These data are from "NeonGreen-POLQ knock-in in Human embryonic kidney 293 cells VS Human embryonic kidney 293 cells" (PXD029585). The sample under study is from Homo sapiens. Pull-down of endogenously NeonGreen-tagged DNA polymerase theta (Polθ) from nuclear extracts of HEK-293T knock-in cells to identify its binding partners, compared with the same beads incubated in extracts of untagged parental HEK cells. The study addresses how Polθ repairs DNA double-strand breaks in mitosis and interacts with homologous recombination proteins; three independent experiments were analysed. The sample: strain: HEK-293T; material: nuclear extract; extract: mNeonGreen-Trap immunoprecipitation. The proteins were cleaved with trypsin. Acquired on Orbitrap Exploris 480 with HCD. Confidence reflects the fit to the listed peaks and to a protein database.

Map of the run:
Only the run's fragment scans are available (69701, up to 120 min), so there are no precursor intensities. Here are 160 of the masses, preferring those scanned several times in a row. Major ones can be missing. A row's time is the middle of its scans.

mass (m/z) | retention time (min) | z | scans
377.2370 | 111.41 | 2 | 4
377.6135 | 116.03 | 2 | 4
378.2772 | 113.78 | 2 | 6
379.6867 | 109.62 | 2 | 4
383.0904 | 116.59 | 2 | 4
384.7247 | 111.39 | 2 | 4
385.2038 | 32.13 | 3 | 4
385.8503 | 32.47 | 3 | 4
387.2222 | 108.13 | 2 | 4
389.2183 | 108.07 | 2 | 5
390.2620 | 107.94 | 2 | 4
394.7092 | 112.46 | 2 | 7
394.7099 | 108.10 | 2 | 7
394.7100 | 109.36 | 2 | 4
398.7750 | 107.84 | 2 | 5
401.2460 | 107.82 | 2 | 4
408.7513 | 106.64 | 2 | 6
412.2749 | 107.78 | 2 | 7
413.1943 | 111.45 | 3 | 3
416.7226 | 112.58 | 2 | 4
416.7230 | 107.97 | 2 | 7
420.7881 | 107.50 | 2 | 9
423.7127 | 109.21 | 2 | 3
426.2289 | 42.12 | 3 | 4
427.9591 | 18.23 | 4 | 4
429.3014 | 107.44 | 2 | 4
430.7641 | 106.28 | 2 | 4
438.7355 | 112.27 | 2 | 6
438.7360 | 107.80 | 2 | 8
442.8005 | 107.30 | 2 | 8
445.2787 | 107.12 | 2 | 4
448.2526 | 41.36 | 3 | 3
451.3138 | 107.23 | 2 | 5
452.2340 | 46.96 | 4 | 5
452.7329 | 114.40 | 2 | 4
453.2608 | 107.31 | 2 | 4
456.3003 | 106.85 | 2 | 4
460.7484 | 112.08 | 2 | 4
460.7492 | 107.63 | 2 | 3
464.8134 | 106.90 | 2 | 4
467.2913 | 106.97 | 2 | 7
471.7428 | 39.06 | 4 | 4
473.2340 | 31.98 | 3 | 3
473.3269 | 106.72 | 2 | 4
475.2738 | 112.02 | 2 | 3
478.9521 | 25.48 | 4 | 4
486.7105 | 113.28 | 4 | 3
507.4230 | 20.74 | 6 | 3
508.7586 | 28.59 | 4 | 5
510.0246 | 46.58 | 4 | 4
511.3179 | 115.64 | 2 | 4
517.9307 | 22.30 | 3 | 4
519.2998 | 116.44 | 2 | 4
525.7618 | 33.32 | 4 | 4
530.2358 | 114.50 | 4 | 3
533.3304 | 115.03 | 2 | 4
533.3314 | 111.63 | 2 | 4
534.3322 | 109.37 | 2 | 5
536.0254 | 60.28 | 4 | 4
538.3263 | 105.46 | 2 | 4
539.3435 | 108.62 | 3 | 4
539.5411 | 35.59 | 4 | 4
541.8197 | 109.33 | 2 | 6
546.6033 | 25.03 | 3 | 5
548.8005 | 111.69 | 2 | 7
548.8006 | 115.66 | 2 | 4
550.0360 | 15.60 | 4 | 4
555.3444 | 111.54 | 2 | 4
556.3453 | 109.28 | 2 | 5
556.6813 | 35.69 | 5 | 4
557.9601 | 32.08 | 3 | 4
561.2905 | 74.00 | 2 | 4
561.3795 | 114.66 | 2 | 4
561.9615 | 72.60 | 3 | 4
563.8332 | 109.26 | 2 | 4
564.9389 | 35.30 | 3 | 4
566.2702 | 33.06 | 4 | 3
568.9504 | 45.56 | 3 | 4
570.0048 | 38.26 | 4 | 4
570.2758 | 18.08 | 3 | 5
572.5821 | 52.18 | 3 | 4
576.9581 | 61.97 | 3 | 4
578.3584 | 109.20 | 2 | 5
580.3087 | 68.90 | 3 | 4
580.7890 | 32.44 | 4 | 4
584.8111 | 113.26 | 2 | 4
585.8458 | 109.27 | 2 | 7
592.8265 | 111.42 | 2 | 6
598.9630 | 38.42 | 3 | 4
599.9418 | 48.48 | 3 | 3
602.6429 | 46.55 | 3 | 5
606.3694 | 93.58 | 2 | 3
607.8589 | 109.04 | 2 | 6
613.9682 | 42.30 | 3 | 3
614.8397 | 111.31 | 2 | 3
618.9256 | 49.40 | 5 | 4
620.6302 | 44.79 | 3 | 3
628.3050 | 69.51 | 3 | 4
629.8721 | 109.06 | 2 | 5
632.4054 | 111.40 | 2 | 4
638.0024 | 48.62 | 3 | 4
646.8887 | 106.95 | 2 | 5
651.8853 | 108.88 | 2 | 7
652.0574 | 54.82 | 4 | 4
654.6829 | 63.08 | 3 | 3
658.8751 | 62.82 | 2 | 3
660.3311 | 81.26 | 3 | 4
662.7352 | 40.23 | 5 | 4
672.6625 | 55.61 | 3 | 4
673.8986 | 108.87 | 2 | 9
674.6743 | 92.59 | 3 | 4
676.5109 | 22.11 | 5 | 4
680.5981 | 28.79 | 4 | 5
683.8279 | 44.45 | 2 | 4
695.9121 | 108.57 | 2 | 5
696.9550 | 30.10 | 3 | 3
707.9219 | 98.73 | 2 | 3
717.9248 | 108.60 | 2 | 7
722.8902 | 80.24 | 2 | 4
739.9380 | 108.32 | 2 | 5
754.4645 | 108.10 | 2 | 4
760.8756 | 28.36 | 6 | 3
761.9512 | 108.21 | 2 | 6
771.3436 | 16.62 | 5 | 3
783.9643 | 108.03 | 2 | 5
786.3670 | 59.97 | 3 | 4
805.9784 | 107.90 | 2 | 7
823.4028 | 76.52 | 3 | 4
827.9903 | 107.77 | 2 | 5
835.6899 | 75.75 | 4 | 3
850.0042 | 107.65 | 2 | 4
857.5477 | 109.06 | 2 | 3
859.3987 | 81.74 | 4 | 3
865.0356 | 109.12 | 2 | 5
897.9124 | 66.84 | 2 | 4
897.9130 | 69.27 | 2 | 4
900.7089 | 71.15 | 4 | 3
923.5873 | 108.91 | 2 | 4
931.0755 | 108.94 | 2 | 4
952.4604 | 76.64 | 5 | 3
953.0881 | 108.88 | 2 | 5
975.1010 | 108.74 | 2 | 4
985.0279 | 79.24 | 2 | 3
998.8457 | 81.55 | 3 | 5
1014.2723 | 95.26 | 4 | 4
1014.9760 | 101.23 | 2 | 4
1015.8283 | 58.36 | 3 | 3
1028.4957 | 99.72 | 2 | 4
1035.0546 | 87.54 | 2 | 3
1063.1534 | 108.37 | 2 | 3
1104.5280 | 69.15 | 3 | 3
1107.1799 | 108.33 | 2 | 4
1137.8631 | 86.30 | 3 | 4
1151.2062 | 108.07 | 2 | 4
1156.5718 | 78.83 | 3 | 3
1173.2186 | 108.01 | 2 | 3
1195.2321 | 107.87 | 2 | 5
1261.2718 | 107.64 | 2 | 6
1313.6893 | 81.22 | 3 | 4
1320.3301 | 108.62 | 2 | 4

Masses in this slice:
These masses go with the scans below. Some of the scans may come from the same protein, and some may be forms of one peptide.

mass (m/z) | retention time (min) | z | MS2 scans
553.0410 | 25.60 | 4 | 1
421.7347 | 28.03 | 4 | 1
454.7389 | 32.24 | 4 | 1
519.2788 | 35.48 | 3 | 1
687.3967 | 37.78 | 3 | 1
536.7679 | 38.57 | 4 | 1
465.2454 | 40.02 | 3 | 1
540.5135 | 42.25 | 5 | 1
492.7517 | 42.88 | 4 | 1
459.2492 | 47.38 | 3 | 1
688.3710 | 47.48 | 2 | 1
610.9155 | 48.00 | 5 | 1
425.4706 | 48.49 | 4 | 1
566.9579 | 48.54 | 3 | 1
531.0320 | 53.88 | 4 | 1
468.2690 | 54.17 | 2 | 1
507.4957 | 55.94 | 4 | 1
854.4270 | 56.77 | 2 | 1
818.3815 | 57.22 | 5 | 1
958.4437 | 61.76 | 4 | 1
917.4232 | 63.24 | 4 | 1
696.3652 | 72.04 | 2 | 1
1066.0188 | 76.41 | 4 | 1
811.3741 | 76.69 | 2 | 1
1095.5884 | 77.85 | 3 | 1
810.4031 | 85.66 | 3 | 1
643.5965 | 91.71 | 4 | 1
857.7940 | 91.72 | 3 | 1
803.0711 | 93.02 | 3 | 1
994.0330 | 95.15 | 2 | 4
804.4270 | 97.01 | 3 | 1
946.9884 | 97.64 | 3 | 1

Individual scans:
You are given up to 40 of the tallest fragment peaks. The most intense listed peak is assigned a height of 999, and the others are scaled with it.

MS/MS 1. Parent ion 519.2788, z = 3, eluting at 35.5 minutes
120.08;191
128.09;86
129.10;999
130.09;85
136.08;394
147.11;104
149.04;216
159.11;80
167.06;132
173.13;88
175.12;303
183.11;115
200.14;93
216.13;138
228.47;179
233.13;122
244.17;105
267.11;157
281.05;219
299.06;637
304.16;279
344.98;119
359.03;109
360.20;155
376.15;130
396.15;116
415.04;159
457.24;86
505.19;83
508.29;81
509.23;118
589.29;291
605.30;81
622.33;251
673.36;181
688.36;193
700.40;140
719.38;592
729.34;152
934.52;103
Fragment matches: y1 +R 175.12 | y4 +GIY 508.29 | y6 +PN 719.38 | y6^2 360.20 | b2 +HE 267.11 | b3 +E 396.15 | b4 +L 509.23 | b5 +L 622.33 | b8 +SKP 934.52 | y5-NH3 605.30 | Imm-Y 136.08
Peptide call: HEELLSKPNGIYR
Probability correct: 99%
Source protein: ATP-binding cassette sub-family B member 10, mitochondrial (ABCB10, Q9NRK6)

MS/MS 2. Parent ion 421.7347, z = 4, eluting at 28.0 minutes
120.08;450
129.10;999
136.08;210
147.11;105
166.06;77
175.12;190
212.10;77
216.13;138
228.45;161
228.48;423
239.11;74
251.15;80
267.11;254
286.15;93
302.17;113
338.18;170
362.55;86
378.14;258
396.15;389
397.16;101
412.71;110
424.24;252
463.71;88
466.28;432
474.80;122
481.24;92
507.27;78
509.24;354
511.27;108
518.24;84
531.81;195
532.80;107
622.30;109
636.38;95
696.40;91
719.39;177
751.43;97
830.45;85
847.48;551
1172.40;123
Relative to scan 1, this peptide measures about 128.10 Da heavier. Recurring here: scan 1's b2, b3 and b4. Moved by the same mass, divided by the ion's charge: that scan's y4 to 636.38 (y5 here), y6 to 847.48 (y7 here), y6^2 to 424.24 (y7^2 here).
Fragment matches: y1 +K 147.11 | y3 +YR 466.28 | y5 +GI 636.38 | y7 +PN 847.48 | y7^2 424.24 | y9^2 +SK 531.81 | b2 +HE 267.11 | b3 +E 396.15 | b4 +L 509.24 | y1-H2O 129.10 | y7-NH3 830.45 | b3-H2O 378.14 | a2 239.11 | a4 481.24 | int. PN 212.10 | int. SK 216.13 | Imm-Y 136.08
Peptide call: HEELLSKPNGIYRK
Probability correct: 99%
Source protein: ATP-binding cassette sub-family B member 10, mitochondrial (ABCB10, Q9NRK6)

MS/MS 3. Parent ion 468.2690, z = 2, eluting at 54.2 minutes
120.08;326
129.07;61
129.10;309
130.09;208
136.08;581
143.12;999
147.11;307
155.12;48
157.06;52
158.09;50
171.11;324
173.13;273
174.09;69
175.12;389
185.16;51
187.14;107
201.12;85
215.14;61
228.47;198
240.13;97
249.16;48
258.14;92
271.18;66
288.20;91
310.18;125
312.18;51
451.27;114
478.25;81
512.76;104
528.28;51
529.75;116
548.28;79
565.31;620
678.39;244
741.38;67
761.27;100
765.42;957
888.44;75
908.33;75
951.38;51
Fragment matches: y1 +R 175.12 | y2 +I 288.20 | y3 +Y 451.27 | y4 +N 565.31 | y5 +L 678.39 | y6 +S 765.42 | b2 +GL 171.11 | b3 +S 258.14 | y1-NH3 158.09 | y2-NH3 271.18 | y4-NH3 548.28 | b3-H2O 240.13 | a2 143.12 | int. LS-CO 173.13 | int. LS 201.12 | Imm-Y 136.08
Peptide call: GLSLNYIR
Probability correct: 99%
Source protein: Solute carrier family 25 member 16 (SLC25A16, P16260)

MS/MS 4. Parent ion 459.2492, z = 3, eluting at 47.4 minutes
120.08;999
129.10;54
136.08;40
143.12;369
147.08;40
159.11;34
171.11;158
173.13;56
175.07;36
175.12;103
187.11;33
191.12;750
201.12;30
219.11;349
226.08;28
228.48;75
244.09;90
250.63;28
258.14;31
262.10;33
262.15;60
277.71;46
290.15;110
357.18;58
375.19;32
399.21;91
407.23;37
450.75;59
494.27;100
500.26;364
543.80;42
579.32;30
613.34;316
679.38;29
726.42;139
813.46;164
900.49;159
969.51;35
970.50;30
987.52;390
Fragment matches: y1 +R 175.12 | y2 +S 262.15 | y3 +H 399.21 | y4 +T 500.26 | y4^2 250.63 | y5 +I 613.34 | y6 +L 726.42 | y7 +S 813.46 | y7^2 407.23 | y8 +S 900.49 | y8^2 450.75 | y9 +S 987.52 | y9^2 494.27 | y10^2 +V 543.80 | y11^2 +A 579.32 | b2 +AF 219.11 | b3 +A 290.15 | y9-H2O 969.51 | y9-NH3 970.50 | a2 191.12 | int. AV-CO 143.12 | int. SS-CO 147.08 | int. VS-CO 159.11 | int. AV 171.11 | int. SL-CO 173.13 | int. SS 175.07 | int. VS 187.11 | int. SL 201.12 | int. SSS-H2O 244.09 | int. AVS 258.14 | int. SSS 262.10 | int. SSSL 375.19 | Imm-F 120.08
Peptide call: AFAVSSSLITHSR
Probability correct: 99%
Source protein: Myoneurin (MYNN, Q9NPC7)

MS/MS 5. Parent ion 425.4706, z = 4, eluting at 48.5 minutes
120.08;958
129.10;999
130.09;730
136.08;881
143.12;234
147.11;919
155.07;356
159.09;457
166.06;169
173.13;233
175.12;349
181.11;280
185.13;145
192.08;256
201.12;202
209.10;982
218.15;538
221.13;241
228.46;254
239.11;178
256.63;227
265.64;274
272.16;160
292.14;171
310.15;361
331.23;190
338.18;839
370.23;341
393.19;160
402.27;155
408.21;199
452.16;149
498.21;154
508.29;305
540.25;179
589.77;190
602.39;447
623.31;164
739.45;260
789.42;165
Fragment matches: y1 +K 147.11 | y2 +A 218.15 | y3 +L 331.23 | y4 +A 402.27 | y6 +SL 602.39 | y7 +H 739.45 | y7^2 370.23 | b3 +TAH 310.15 | y1-H2O 129.10 | y1-NH3 130.09 | y2-NH3 201.12 | b3-H2O 292.14 | b4-H2O 393.19 | b5-H2O 540.25 | int. AH-CO 181.11 | int. LA 185.13 | int. AH 209.10 | int. HT 239.11 | int. SLA 272.16 | int. HSL 338.18 | int. SWHS 498.21 | Imm-F 120.08 | Imm-W 159.09
Peptide call: TAHTFESWHSLALAK
Probability correct: 99%
Source protein: Protein Aster-A (GRAMD1A, Q96CP6)

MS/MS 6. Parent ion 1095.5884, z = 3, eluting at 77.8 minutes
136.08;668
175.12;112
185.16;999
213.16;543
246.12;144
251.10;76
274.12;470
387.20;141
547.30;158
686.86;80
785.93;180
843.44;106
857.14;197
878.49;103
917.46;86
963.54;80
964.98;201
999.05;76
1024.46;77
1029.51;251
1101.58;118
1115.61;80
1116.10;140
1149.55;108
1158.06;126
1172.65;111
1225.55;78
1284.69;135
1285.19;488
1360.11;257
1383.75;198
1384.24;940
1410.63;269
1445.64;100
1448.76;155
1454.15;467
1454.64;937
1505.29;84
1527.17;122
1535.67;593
Fragment matches: y1 +R 175.12 | y21^2 1115.61 | y25^2 1284.69 | y27^2 +PT 1383.75 | b2 +SW 274.12 | b3 +L 387.20 | a2 246.12 | Imm-Y 136.08 | y25^2 isotope 1285.19 | y27^2 isotope 1384.24
Peptide call: SWLEPTPGALSFAGLPSSRPYGIKPEPLSAR selected as M+3
Probability correct: 60%
Competing matches: something unlisted - 40%
Source protein: Homeobox protein Hox-A9 (HOXA9, P31269), if the peptide is right

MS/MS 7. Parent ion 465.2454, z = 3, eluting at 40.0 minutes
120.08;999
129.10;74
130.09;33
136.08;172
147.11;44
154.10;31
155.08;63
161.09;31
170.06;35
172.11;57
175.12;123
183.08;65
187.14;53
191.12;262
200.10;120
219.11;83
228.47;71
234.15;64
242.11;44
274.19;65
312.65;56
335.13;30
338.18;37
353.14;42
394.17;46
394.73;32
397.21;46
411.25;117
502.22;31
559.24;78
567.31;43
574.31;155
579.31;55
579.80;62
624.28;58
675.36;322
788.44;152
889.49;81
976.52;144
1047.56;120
Fragment matches: y1 +R 175.12 | y2 +V 274.19 | y3 +H 411.25 | y4 +Y 574.31 | y5 +T 675.36 | y5^2 338.18 | y6 +L 788.44 | y7 +T 889.49 | y8 +S 976.52 | y9 +A 1047.56 | b2 +FA 219.11 | y10-H2O^2 579.31 | y10-NH3^2 579.80 | a2 191.12 | int. AQ-CO 172.11 | int. AQ 200.10 | Imm-F 120.08 | Imm-Y 136.08
Peptide call: FAQASTLTYHVR
Probability correct: 99%
Source protein: Myoneurin (MYNN, Q9NPC7)

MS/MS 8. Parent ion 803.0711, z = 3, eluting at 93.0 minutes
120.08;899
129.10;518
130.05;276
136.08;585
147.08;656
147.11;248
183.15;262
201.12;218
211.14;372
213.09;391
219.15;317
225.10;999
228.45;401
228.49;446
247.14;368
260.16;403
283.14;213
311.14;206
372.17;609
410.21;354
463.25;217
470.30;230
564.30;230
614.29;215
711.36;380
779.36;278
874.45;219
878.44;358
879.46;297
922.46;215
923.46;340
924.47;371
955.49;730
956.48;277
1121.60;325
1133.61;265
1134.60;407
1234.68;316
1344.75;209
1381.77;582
Fragment matches: y1 +K 147.11 | y4 +SQT 463.25 | y5 +T 564.30 | y6 +F 711.36 | y8 +PF 955.49 | b2 +FV 247.14 | b3 +Y 410.21 | y1-H2O 129.10 | a2 219.15 | Imm-F 120.08 | Imm-Y 136.08
Peptide call: FVYFLPSPVNSSNPFFTSQTK
Probability correct: 90%
Source protein: Zinc finger protein 292 (ZNF292, O60281)
Likely co-fragmented peptide: SHFIEIFLEELTK/2 at m/z 803.43, with b2 225.10 | b3 372.17 | b5 614.29 | b7 874.45 | y11 1381.77

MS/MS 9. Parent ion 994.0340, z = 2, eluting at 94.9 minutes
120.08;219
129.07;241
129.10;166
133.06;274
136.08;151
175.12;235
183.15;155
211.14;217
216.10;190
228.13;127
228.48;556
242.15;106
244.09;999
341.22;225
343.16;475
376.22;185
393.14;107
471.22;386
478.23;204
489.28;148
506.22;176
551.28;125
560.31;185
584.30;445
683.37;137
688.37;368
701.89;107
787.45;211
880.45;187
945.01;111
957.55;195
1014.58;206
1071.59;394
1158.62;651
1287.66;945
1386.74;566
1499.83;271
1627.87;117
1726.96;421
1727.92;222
Fragment matches: no ion series assigned
Peptide call: no reliable match

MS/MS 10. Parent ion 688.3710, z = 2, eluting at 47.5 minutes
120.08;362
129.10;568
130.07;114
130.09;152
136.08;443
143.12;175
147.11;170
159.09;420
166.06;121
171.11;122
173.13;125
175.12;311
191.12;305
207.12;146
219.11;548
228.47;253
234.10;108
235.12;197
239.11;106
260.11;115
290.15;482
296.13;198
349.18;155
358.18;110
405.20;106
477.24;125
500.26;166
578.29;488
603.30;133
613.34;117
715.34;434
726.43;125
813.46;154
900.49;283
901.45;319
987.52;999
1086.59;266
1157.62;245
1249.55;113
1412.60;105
The same neutral mass as scan 4, in a different charge state and at about the same time. The peaks in common include scan 4's b3, y1, y4, y5, y6, y7, y8 and y9.
Fragment matches: y1 +R 175.12 | y4 +THS 500.26 | y5 +I 613.34 | y6 +L 726.43 | y7 +S 813.46 | y8 +S 900.49 | y9 +S 987.52 | y10 +V 1086.59 | y11 +A 1157.62 | b2 +AF 219.11 | b3 +A 290.15 | a2 191.12 | int. AV-CO 143.12 | int. AV 171.11 | int. TH 239.11 | Imm-F 120.08
Peptide call: AFAVSSSLITHSR
Probability correct: 99%
Source protein: Myoneurin (MYNN, Q9NPC7)
Likely co-fragmented peptide: GTHHGLLANPHSIYSEMWHTQSSR/4 at m/z 687.33, with b3 296.13 | y4 477.24 | y5 578.29 | b6 603.30 | y6 715.34

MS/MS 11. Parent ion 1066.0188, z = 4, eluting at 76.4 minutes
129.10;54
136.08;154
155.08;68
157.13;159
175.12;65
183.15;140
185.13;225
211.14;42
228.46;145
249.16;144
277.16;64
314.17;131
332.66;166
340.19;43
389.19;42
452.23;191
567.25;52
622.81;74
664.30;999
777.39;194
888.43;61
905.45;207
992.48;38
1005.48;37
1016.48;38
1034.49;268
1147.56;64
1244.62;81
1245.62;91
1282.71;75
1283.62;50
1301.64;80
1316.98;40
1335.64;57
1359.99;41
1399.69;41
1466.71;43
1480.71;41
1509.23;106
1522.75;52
Fragment matches: y1 +R 175.12 | y3 +YN 452.23 | y4 +D 567.25 | y5 +P 664.30 | y5^2 332.66 | y6 +L 777.39 | y6^2 389.19 | y7 +Q 905.45 | y8 +E 1034.49 | y9 +I 1147.56 | y10 +P 1244.62 | y10^2 622.81 | y11 +G 1301.64 | y34^3 1283.62 | b2 +IA 185.13 | b3 +E 314.17 | b12 1282.71 | b27^2 1480.71 | b28^2 +G 1509.23 | y7-NH3 888.43 | y8-H2O 1016.48 | a2 157.13 | int. GP 155.08 | int. PI-CO 183.15 | int. PI 211.14 | int. YI-CO 249.16 | int. YI 277.16 | int. PIE 340.19 | Imm-Y 136.08 | y10 isotope 1245.62
Peptide call: IAEVDASVVREICSKYIYDQCP[Oxidation]AVAGYGPIEQLPDYNR
Probability correct: 30%
Competing matches: something unlisted - 70%
Source protein: Cytochrome b-c1 complex subunit 1, mitochondrial (UQCRC1, P31930), if the peptide is right

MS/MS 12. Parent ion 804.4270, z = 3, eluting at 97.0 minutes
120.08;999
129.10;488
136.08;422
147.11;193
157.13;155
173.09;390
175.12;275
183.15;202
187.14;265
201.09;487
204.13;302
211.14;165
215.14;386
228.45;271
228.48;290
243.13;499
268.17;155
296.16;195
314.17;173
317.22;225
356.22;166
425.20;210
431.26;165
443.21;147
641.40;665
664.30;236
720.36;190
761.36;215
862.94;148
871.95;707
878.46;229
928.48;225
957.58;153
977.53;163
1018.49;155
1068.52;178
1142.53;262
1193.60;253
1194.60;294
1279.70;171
Fragment matches: y1 +K 147.11 | y2 +G 204.13 | y3 +L 317.22 | y12 1279.70 | y16^2 871.95 | y17^2 +I 928.48 | b2 +EA 201.09 | b3 +L 314.17 | b4 +E 443.21 | y1-H2O 129.10 | y16-H2O^2 862.94 | b3-H2O 296.16 | b4-H2O 425.20 | a2 173.09 | int. LEL 356.22 | int. PNDHSL 664.30 | Imm-F 120.08
Peptide call: EALELIPNDHSLMFSLANVLGK
Probability correct: 90%
Source protein: Protein O-mannosyl-transferase TMTC4 (TMTC4, Q5T4D3)

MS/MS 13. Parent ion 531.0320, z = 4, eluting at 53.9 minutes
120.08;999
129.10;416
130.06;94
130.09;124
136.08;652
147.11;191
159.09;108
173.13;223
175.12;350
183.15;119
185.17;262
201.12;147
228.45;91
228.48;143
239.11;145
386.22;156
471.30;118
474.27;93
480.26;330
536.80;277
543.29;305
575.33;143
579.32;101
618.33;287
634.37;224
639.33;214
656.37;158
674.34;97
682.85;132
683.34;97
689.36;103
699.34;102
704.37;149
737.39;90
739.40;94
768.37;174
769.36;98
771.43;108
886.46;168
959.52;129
Fragment matches: y1 +R 175.12 | y4 +KAP 471.30 | y5 +Y 634.37 | y6 +H 771.43 | y6^2 386.22 | y8^2 +ST 480.26 | y9^2 +L 536.80 | y10^2 +Y 618.33 | y11^2 +E 682.85 | b2 +LS 201.12 | b5 +RAD 543.29 | b6 +L 656.37 | b8 +TE 886.46 | y11-NH3^2 674.34 | a2 173.13 | int. TH 239.11 | Imm-Y 136.08
Peptide call: LSRADLTEYLSTHYKAPR
Probability correct: 99%
Source protein: Cytochrome b-c1 complex subunit 1, mitochondrial (UQCRC1, P31930)

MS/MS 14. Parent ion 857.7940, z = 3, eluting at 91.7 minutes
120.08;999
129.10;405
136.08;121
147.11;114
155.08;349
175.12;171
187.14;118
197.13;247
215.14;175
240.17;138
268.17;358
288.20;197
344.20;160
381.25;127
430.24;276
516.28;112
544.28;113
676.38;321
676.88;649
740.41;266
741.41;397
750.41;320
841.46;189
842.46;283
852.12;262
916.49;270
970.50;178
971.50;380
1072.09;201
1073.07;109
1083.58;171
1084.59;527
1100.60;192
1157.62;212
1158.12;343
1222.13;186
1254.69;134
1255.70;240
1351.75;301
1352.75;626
Fragment matches: y1 +R 175.12 | y2 +L 288.20 | y8^2 516.28 | y16^2 916.49 | y19^2 +PTL 1072.09 | y20^2 +G 1100.60 | y21^2 +N 1157.62 | y22^2 +E 1222.13 | a3 344.20 | precursor-NH3^3 852.12 | y21^2 isotope 1158.12
Peptide call: KENGPTLSTISALLDELRDTELR
Probability correct: 90%
Source protein: Protein Jumonji (JARID2, Q92833)
Likely co-fragmented peptide: LTFPGILETPVNPWK/2 at m/z 856.48, with y1 147.11 | b2 215.14 | y3 430.24 | y6 740.41 | y7 841.46 | y8 970.50 | y9 1083.58

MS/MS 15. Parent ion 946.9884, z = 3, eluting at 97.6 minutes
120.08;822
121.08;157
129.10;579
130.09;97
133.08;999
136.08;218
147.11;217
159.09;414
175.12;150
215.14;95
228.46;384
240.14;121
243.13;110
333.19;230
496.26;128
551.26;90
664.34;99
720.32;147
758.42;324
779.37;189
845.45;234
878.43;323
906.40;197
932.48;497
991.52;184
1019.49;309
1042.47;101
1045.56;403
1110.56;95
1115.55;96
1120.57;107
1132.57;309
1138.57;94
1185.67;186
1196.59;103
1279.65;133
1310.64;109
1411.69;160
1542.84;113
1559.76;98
Fragment matches: no ion series assigned
Peptide call: no peptide assigned

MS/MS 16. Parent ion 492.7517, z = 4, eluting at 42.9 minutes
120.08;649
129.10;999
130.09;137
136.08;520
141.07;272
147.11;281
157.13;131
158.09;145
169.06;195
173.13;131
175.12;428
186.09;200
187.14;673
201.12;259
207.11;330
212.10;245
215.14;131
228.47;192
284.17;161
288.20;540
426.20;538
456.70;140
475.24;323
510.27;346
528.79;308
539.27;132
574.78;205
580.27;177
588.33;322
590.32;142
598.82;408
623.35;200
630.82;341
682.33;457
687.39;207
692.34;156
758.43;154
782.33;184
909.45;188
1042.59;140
Fragment matches: y1 +R 175.12 | y3 +YH 475.24 | y4 +L 588.33 | y5 +V 687.39 | y6 +A 758.43 | y9 +GNL 1042.59 | y10^2 +H 590.32 | b2 +AN 186.09 | b6 539.27 | b2-NH3 169.06 | b14-NH3^2 682.33 | a2 158.09 | Imm-Y 136.08
Peptide call: ANPNAASYHGNLAVLYHR
Probability correct: 99%
Source protein: Protein O-mannosyl-transferase TMTC4 (TMTC4, Q5T4D3)

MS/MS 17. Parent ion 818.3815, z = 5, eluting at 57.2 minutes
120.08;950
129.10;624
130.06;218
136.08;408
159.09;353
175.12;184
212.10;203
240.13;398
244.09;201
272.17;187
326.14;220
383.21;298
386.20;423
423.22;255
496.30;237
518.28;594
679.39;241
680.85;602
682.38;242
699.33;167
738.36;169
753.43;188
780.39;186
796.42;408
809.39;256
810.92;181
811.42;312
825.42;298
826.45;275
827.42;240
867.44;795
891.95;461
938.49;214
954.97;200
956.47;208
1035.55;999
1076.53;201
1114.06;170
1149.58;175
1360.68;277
Fragment matches: y1 +R 175.12 | y3 +HA 383.21 | y4 +L 496.30 | y5 +W 682.38 | y6 +N 796.42 | y8 +AA 938.49 | y9 +P 1035.55 | y9^2 518.28 | y10 +N 1149.58 | y12 +PN 1360.68 | y12^2 680.85 | y13^2 +D 738.36 | y16^2 +PPI 891.95 | y21^2 1114.06 | b3 +EKQ 386.20 | b6 +PSE 699.33 | b2-H2O 240.13 | b8-H2O 809.39 | int. PN 212.10 | int. EN 244.09 | int. PNN 326.14 | int. PPID 423.22 | Imm-F 120.08 | Imm-W 159.09
Peptide call: EKQPSEGAFSENNAENESGGDKPPIDPNNPAANWLHAR
Probability correct: 90%
Source protein: Homeobox protein Hox-A9 (HOXA9, P31269)

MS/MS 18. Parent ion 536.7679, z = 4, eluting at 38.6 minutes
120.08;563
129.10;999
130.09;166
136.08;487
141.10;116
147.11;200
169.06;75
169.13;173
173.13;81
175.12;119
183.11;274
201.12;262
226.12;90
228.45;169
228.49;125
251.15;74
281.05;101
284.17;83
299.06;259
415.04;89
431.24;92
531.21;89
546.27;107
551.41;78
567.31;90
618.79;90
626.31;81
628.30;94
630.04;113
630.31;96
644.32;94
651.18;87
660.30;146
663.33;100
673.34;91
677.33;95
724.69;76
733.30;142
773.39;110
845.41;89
Fragment matches: y1 +K 147.11 | y2 +H 284.17 | y3 +F 431.24 | y4 +D 546.27 | y5 +N 660.30 | y6 +L 773.39 | y1-H2O 129.10 | y1-NH3 130.09 | b5-H2O 567.31 | b12-H2O^2 677.33 | a2 201.12 | Imm-F 120.08
Peptide call: EVVKEEEEDKGVLNDFHK
Probability correct: 90%
Source protein: Protein Jumonji (JARID2, Q92833)

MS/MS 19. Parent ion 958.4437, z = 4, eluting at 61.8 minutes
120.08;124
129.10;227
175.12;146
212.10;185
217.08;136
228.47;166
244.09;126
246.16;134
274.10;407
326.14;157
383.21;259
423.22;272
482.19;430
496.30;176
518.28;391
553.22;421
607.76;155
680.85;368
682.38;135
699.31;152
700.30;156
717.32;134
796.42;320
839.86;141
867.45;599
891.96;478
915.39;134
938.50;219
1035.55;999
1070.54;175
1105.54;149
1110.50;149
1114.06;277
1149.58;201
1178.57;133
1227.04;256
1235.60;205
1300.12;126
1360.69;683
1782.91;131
Relative to scan 17, the neutral mass is about 257.13 Da lighter. Shared peaks include that scan's y8, y9, y9^2, y10, y12, y12^2, y16^2 and y21^2.
Fragment matches: y1 +R 175.12 | y2 +A 246.16 | y3 +H 383.21 | y4 +L 496.30 | y5 +W 682.38 | y6 +N 796.42 | y7 +A 867.45 | y8 +A 938.50 | y9 +P 1035.55 | y9^2 518.28 | y10 +N 1149.58 | y12 +PN 1360.69 | y12^2 680.85 | y16 1782.91 | y16^2 891.96 | y20^2 1070.54 | y21^2 +S 1114.06 | y22^2 +E 1178.57 | y23^2 +N 1235.60 | y24^2 +E 1300.12 | b7 717.32 | y21-NH3^2 1105.54 | b5-NH3 482.19 | b6-NH3 553.22 | b7-H2O 699.31 | b7-NH3 700.30 | b9-H2O 915.39 | b24-H2O^2 1227.04 | int. PN 212.10 | int. SE 217.08 | int. EN 244.09 | int. SEG 274.10 | int. PPID 423.22 | Imm-F 120.08
Peptide call: QPSEGAFSENNAENESGGDKPPIDPNNPAANWLHAR
Probability correct: 99%
Source protein: Homeobox protein Hox-A9 (HOXA9, P31269)

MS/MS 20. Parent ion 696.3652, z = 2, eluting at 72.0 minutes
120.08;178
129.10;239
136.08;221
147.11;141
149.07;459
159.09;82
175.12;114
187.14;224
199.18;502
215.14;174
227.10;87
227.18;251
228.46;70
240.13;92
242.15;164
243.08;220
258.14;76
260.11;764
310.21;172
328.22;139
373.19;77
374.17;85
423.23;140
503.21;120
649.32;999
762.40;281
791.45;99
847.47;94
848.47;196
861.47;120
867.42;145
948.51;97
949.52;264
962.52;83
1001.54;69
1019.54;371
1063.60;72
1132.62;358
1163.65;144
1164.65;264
Fragment matches: y1 +K 147.11 | y3 +FE 423.23 | y5 +PE 649.32 | y6 +L 762.40 | y7 +V 861.47 | y8 +T 962.52 | y9 +G 1019.54 | y10 +L 1132.62 | b2 +MQ 260.11 | b3 +L 373.19 | y1-H2O 129.10 | y2-H2O 258.14 | y9-H2O 1001.54 | b2-NH3 243.08 | int. PE 227.10 | int. QL 242.15 | int. VLP 310.21 | int. PEFE 503.21 | Imm-F 120.08
Peptide call: MQLGTVLPEFEK
Probability correct: 99%
Source protein: Solute carrier family 25 member 16 (SLC25A16, P16260)

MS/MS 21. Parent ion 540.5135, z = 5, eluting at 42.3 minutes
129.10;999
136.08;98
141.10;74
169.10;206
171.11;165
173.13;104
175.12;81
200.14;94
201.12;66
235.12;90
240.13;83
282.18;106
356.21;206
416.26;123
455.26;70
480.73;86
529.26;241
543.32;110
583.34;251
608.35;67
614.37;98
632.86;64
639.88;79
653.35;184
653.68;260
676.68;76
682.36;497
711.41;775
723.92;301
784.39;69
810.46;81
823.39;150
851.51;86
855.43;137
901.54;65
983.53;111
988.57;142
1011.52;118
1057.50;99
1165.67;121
Fragment matches: y1 +R 175.12 | y5 543.32 | y7 +PA 711.41 | y7^2 356.21 | y11 1165.67 | y11^2 583.34 | y12^2 +L 639.88 | y14^2 +PA 723.92 | y24^3 810.46 | b2 +LG 171.11 | int. PAL 282.18 | int. PTQK 455.26
Peptide call: LGVSGSRPEVAAKPALPTQKPAGTLPR
Probability correct: 90%
Source protein: Uncharacterized protein KIAA1671 (KIAA1671, Q9BY89)

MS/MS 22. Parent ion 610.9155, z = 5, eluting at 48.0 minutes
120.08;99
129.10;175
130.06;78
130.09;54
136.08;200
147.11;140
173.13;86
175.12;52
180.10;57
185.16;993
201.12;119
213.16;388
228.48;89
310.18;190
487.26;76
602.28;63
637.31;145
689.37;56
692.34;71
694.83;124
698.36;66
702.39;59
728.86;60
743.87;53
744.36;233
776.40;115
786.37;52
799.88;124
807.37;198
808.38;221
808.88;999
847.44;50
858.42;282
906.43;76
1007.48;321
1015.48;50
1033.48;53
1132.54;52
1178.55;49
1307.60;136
Fragment matches: y1 +K 147.11 | y7 702.39 | b5 487.26 | b7 +PN 698.36 | y1-H2O 129.10 | y1-NH3 130.09
Peptide call: RTASAPNLAETEKETAEHLDLAGASSRPK
Probability correct: 60%
Competing matches: something unlisted - 40%
Source protein: Liprin-beta-1 (PPFIBP1, Q86W92), if the peptide is right
Likely co-fragmented peptide: VITVDGNICTGK/2 at m/z 610.32, with b2 213.16 | y7 692.34 | y8 807.37 | y9 906.43 | y10 1007.48

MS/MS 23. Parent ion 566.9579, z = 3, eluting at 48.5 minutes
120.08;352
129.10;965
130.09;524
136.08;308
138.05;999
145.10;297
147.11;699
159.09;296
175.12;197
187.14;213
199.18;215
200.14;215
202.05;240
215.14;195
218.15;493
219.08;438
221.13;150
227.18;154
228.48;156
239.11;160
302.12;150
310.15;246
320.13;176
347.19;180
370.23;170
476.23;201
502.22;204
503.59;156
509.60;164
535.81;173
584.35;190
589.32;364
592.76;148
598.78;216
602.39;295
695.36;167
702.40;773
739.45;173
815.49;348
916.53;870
The same neutral mass as scan 5, at another charge and at about the same time. Recurring here: that scan's b3, y1, y2, y6, y7 and y7^2.
Fragment matches: y1 +K 147.11 | y2 +A 218.15 | y6 602.39 | y7 +H 739.45 | y7^2 370.23 | y12^2 695.36 | y13^3 +H 509.60 | b3 +TAH 310.15 | b10^2 592.76 | y1-H2O 129.10 | y1-NH3 130.09 | y2-H2O 200.14 | a2 145.10 | Imm-F 120.08 | Imm-W 159.09
Peptide call: TAHTFESWHSLALAK
Probability correct: 90%
Source protein: Protein Aster-A (GRAMD1A, Q96CP6)
Likely co-fragmented peptide: AM[Oxidation]TILLEEAK/2 at m/z 567.81, with b2 219.08 | b3 320.13 | y3 347.19 | y4 476.23 | y5 589.32 | y6 702.40 | y7 815.49 | y8 916.53

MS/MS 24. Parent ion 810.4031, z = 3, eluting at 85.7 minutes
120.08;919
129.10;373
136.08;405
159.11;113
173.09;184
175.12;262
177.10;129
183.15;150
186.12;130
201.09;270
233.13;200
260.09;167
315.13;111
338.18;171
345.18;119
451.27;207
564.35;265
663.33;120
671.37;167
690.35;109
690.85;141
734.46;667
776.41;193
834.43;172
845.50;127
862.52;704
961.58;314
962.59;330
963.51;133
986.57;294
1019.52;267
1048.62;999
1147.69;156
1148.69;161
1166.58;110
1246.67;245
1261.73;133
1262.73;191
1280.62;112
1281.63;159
Fragment matches: no ion series assigned
Peptide call: not identified
Some peaks fit a peptide that may have been co-isolated: SDGIKGLYQGFNVSVQGIIIYR/3 at m/z 809.77, with y1 175.12 | b3 260.09 | y2 338.18 | y3 451.27 | y4 564.35 | b7 671.37 | y6 734.46 | b8 834.43 | y7 862.52 | y8 961.58 | b10 1019.52 | y9 1048.62 | y10 1147.69 | y11 1261.73 | b12 1280.62

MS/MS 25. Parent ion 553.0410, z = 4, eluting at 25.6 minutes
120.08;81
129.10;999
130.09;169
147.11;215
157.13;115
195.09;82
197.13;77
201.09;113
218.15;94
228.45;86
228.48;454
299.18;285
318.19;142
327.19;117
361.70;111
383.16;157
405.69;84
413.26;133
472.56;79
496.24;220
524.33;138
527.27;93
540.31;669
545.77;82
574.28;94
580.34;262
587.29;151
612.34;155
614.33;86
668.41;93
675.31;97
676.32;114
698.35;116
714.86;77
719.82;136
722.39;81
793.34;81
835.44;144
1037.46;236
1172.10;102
Fragment matches: y1 +K 147.11 | y2 +A 218.15 | y5 +PPQ 540.31 | y6 +K 668.41 | y11^2 614.33 | b3 +RAA 299.18 | b5 +PK 524.33 | b6^2 +E 327.19 | b10^2 527.27 | y1-H2O 129.10 | y1-NH3 130.09 | b6-H2O^2 318.19 | b8-H2O 835.44
Peptide call: RAAPKEEAEAM[Oxidation]NNLKPPQAK
Probability correct: 90%
Source protein: Ashwin (C2orf49, Q9BVC5)

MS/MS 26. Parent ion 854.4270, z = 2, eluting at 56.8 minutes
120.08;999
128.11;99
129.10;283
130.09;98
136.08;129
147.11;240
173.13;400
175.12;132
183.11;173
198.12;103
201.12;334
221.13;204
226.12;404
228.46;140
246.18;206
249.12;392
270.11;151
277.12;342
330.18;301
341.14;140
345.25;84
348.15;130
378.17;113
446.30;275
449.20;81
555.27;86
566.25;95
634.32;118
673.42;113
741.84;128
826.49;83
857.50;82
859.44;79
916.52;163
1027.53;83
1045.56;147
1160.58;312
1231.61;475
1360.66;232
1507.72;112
Fragment matches: y1 +K 147.11 | y2 +V 246.18 | y3 +V 345.25 | y4 +T 446.30 | y6 +NI 673.42 | y10 1160.58 | y11 +A 1231.61 | y12 +E 1360.66 | y13 +F 1507.72 | b2 +VT 201.12 | y1-H2O 129.10 | y1-NH3 130.09 | b2-H2O 183.11 | b3-H2O 330.18 | a2 173.13 | int. TF-CO 221.13 | int. TF 249.12 | int. FE 277.12 | int. FEA 348.15 | int. TFE 378.17 | int. TFEA 449.20 | Imm-F 120.08
Peptide call: VTFEADENENITVVK
Probability correct: 99%
Source protein: MICOS complex subunit MIC19 (CHCHD3, Q9NX63)

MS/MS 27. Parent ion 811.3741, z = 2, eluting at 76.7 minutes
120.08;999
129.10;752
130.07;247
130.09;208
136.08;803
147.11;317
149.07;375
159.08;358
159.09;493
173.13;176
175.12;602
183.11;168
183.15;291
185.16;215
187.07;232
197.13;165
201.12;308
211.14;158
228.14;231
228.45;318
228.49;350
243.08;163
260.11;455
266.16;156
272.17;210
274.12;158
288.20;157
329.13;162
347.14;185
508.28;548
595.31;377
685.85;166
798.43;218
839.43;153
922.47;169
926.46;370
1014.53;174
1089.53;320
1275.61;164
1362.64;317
Fragment matches: y1 +K 147.11 | y4 +PTY 508.28 | y5 +S 595.31 | y7 +ML 839.43 | y8 +S 926.46 | y9 +Y 1089.53 | y10 +W 1275.61 | y11 +S 1362.64 | b2 +MQ 260.11 | b3 +S 347.14 | y1-H2O 129.10 | y1-NH3 130.09 | b2-NH3 243.08 | b3-H2O 329.13 | int. LS-CO 173.13 | int. LS-H2O 183.11 | int. LS 201.12 | int. SW 274.12 | Imm-Y 136.08 | Imm-W 159.09
Peptide call: MQSWYSMLSPTYK
Probability correct: 99%
Source protein: Protein Aster-A (GRAMD1A, Q96CP6)

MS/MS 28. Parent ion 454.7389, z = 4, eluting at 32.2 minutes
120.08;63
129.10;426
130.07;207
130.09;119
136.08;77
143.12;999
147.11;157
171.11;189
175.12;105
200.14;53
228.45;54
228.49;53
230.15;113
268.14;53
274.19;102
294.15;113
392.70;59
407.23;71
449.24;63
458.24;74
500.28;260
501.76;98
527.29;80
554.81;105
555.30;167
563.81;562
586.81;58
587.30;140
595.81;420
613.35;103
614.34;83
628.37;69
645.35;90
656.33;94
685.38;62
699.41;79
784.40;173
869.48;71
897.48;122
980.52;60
Fragment matches: y1 +R 175.12 | y2 +V 274.19 | y4 +PE 500.28 | y5 +K 628.37 | y6 +A 699.41 | y8^2 +SE 458.24 | y9^2 +S 501.76 | b5 614.34 | b6 +A 685.38 | y8-H2O 897.48 | y8-H2O^2 449.24
Peptide call: IRGWTAESSEAKPEVR
Probability correct: 99%
Source protein: Uncharacterized protein KIAA1671 (KIAA1671, Q9BY89)

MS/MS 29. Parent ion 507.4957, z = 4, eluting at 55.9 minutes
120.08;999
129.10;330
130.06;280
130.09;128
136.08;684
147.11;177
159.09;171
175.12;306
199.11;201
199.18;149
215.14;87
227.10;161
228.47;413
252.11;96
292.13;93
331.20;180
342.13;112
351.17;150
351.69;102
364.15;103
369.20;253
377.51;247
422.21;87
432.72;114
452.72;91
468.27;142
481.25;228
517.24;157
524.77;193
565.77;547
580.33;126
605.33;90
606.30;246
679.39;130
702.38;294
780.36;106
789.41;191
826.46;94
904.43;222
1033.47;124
Fragment matches: y1 +R 175.12 | y3 +GH 369.20 | y4 +V 468.27 | y5 +H 605.33 | y6 +P 702.38 | y6^2 351.69 | y7 +S 789.41 | y8 +D 904.43 | y8^2 452.72 | y9 +E 1033.47 | y9^2 517.24 | y10^2 +P 565.77 | y10^3 377.51 | b3 +FDT 364.15 | b14^2 780.36 | y11-H2O^2 606.30 | int. PE-CO 199.11 | int. PE 227.10 | int. PED 342.13 | Imm-F 120.08
Peptide call: FDTFSSLVPEDSPHVGHR
Probability correct: 99%
Source protein: Uncharacterized protein KIAA1671 (KIAA1671, Q9BY89)

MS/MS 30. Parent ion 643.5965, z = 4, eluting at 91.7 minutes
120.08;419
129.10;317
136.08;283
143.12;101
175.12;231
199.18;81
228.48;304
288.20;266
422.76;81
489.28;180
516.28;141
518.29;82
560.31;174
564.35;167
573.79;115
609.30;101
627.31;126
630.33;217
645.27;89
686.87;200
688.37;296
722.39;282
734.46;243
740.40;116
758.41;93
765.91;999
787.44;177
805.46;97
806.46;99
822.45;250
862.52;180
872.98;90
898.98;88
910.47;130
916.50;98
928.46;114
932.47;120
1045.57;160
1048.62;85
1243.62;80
Same neutral mass as scan 14, in a different charge state and at about the same time. Recurring here: that scan's y1, y2, y8^2 and y16^2.
Fragment matches: y1 +R 175.12 | y2 +L 288.20 | y4 +TE 518.29 | y8^2 516.28 | y9^2 +D 573.79 | y10^2 +L 630.33 | y11^2 +L 686.87 | y12^2 +A 722.39 | y13^2 +S 765.91 | y14^2 +I 822.45 | y15^2 +T 872.98 | y16^2 +S 916.50 | b6 627.31 | b7 +L 740.40 | b9 +ST 928.46 | b6-H2O 609.30 | b9-H2O 910.47
Peptide call: KENGPTLSTISALLDELRDTELR
Probability correct: 99%
Source protein: Protein Jumonji (JARID2, Q92833)

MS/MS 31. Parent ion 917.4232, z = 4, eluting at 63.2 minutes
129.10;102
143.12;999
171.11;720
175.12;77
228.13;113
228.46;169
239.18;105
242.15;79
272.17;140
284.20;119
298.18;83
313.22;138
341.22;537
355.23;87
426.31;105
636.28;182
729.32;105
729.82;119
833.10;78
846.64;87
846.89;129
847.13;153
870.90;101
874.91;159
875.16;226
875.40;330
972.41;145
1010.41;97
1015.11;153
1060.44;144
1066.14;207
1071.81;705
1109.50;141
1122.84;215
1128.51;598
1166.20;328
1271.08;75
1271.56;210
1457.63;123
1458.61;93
Fragment matches: no ion series assigned
Peptide call: no confident match

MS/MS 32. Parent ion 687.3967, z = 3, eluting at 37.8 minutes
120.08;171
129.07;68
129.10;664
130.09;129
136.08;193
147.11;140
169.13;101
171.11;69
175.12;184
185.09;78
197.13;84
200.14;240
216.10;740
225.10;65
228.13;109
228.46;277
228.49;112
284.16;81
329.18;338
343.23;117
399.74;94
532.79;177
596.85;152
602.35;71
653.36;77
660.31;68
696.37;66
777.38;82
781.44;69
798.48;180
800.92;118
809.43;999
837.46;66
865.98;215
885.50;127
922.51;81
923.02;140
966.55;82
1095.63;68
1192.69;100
Fragment matches: y1 +K 147.11 | y3 +PV 343.23 | y6 +GTT 602.35 | y8 +PV 798.48 | y8^2 399.74 | y9 +S 885.50 | y11 +PL 1095.63 | y12 +P 1192.69 | y12^2 596.85 | y19^2 923.02 | y20^2 +S 966.55 | b7 653.36 | y1-H2O 129.10 | y1-NH3 130.09 | y8-NH3 781.44 | y18-NH3^2 865.98
Peptide call: KSPSGPVKSPPLSPVGTTPVK
Probability correct: 99%
Source protein: Ashwin (C2orf49, Q9BVC5)

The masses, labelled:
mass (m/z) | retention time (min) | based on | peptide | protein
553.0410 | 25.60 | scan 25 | RAAPKEEAEAM[Oxidation]NNLKPPQAK | C2orf49
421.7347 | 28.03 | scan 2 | HEELLSKPNGIYRK | ABCB10
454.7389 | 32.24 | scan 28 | IRGWTAESSEAKPEVR | KIAA1671
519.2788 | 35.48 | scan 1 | HEELLSKPNGIYR | ABCB10
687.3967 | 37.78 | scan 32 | KSPSGPVKSPPLSPVGTTPVK | C2orf49
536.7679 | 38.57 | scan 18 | EVVKEEEEDKGVLNDFHK | JARID2
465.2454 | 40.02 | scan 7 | FAQASTLTYHVR | MYNN
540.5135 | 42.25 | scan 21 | LGVSGSRPEVAAKPALPTQKPAGTLPR | KIAA1671
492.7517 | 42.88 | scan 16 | ANPNAASYHGNLAVLYHR | TMTC4
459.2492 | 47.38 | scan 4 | AFAVSSSLITHSR | MYNN
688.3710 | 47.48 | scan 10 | AFAVSSSLITHSR | MYNN
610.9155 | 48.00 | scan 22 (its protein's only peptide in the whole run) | RTASAPNLAETEKETAEHLDLAGASSRPK (uncertain) | PPFIBP1, if the peptide is right (rests on one peptide)
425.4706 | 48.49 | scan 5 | TAHTFESWHSLALAK | GRAMD1A
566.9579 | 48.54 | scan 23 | TAHTFESWHSLALAK | GRAMD1A
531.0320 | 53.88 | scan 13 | LSRADLTEYLSTHYKAPR | UQCRC1
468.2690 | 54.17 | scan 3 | GLSLNYIR | SLC25A16
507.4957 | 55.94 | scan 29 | FDTFSSLVPEDSPHVGHR | KIAA1671
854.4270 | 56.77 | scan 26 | VTFEADENENITVVK | CHCHD3
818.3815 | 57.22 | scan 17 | EKQPSEGAFSENNAENESGGDKPPIDPNNPAANWLHAR | HOXA9
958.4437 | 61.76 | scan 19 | QPSEGAFSENNAENESGGDKPPIDPNNPAANWLHAR | HOXA9
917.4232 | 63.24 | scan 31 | unknown | -
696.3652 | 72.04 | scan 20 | MQLGTVLPEFEK | SLC25A16
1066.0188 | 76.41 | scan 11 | IAEVDASVVREICSKYIYDQCP[Oxidation]AVAGYGPIEQLPDYNR (only a guess) | UQCRC1, if the peptide is right
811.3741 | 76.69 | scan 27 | MQSWYSMLSPTYK | GRAMD1A
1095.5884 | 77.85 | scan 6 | SWLEPTPGALSFAGLPSSRPYGIKPEPLSAR selected as M+3 (uncertain) | HOXA9, if the peptide is right
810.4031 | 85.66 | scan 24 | unknown | -
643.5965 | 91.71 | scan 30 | KENGPTLSTISALLDELRDTELR | JARID2
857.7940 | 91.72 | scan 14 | KENGPTLSTISALLDELRDTELR | JARID2
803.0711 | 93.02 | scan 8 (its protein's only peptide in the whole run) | FVYFLPSPVNSSNPFFTSQTK | ZNF292 (rests on one peptide)
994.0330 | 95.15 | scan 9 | unknown | -
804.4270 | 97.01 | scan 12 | EALELIPNDHSLMFSLANVLGK | TMTC4
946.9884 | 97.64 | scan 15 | unknown | -

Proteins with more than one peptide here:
- Scans 1 and 2: 2 peptides of ATP-binding cassette sub-family B member 10, mitochondrial (ABCB10, Q9NRK6). These scans cover residues 715-728 of its 738 residues.
- Scans 3 and 20: 2 peptides of Solute carrier family 25 member 16 (SLC25A16, P16260). These scans cover residues 268-279 and 303-310 of its 332 residues.
- Scans 4, 7 and 10: 2 peptides of Myoneurin (MYNN, Q9NPC7). These scans cover residues 424-435 and 451-463 of its 610 residues.
- Scans 5, 23 and 27: 2 peptides of Protein Aster-A (GRAMD1A, Q96CP6). These scans cover residues 75-87 and 639-653 of its 724 residues.
- Scans 12 and 16: 2 peptides of Protein O-mannosyl-transferase TMTC4 (TMTC4, Q5T4D3). These scans cover residues 643-664 and 681-698 of its 741 residues.
- Scans 14, 18 and 30: 2 peptides of Protein Jumonji (JARID2, Q92833). These scans cover residues 795-812 and 1072-1094 of its 1246 residues.
- Scans 17 and 19: 2 peptides of Homeobox protein Hox-A9 (HOXA9, P31269). These scans cover residues 167-204 of its 272 residues. Scan 6 may belong here too.
- Scans 21, 28 and 29: 3 peptides of Uncharacterized protein KIAA1671 (KIAA1671, Q9BY89). These scans cover residues 169-195, 483-498 and 958-975 of its 1806 residues.
- Scans 25 and 32: 2 peptides of Ashwin (C2orf49, Q9BVC5). These scans cover residues 181-201 and 204-223 of its 232 residues.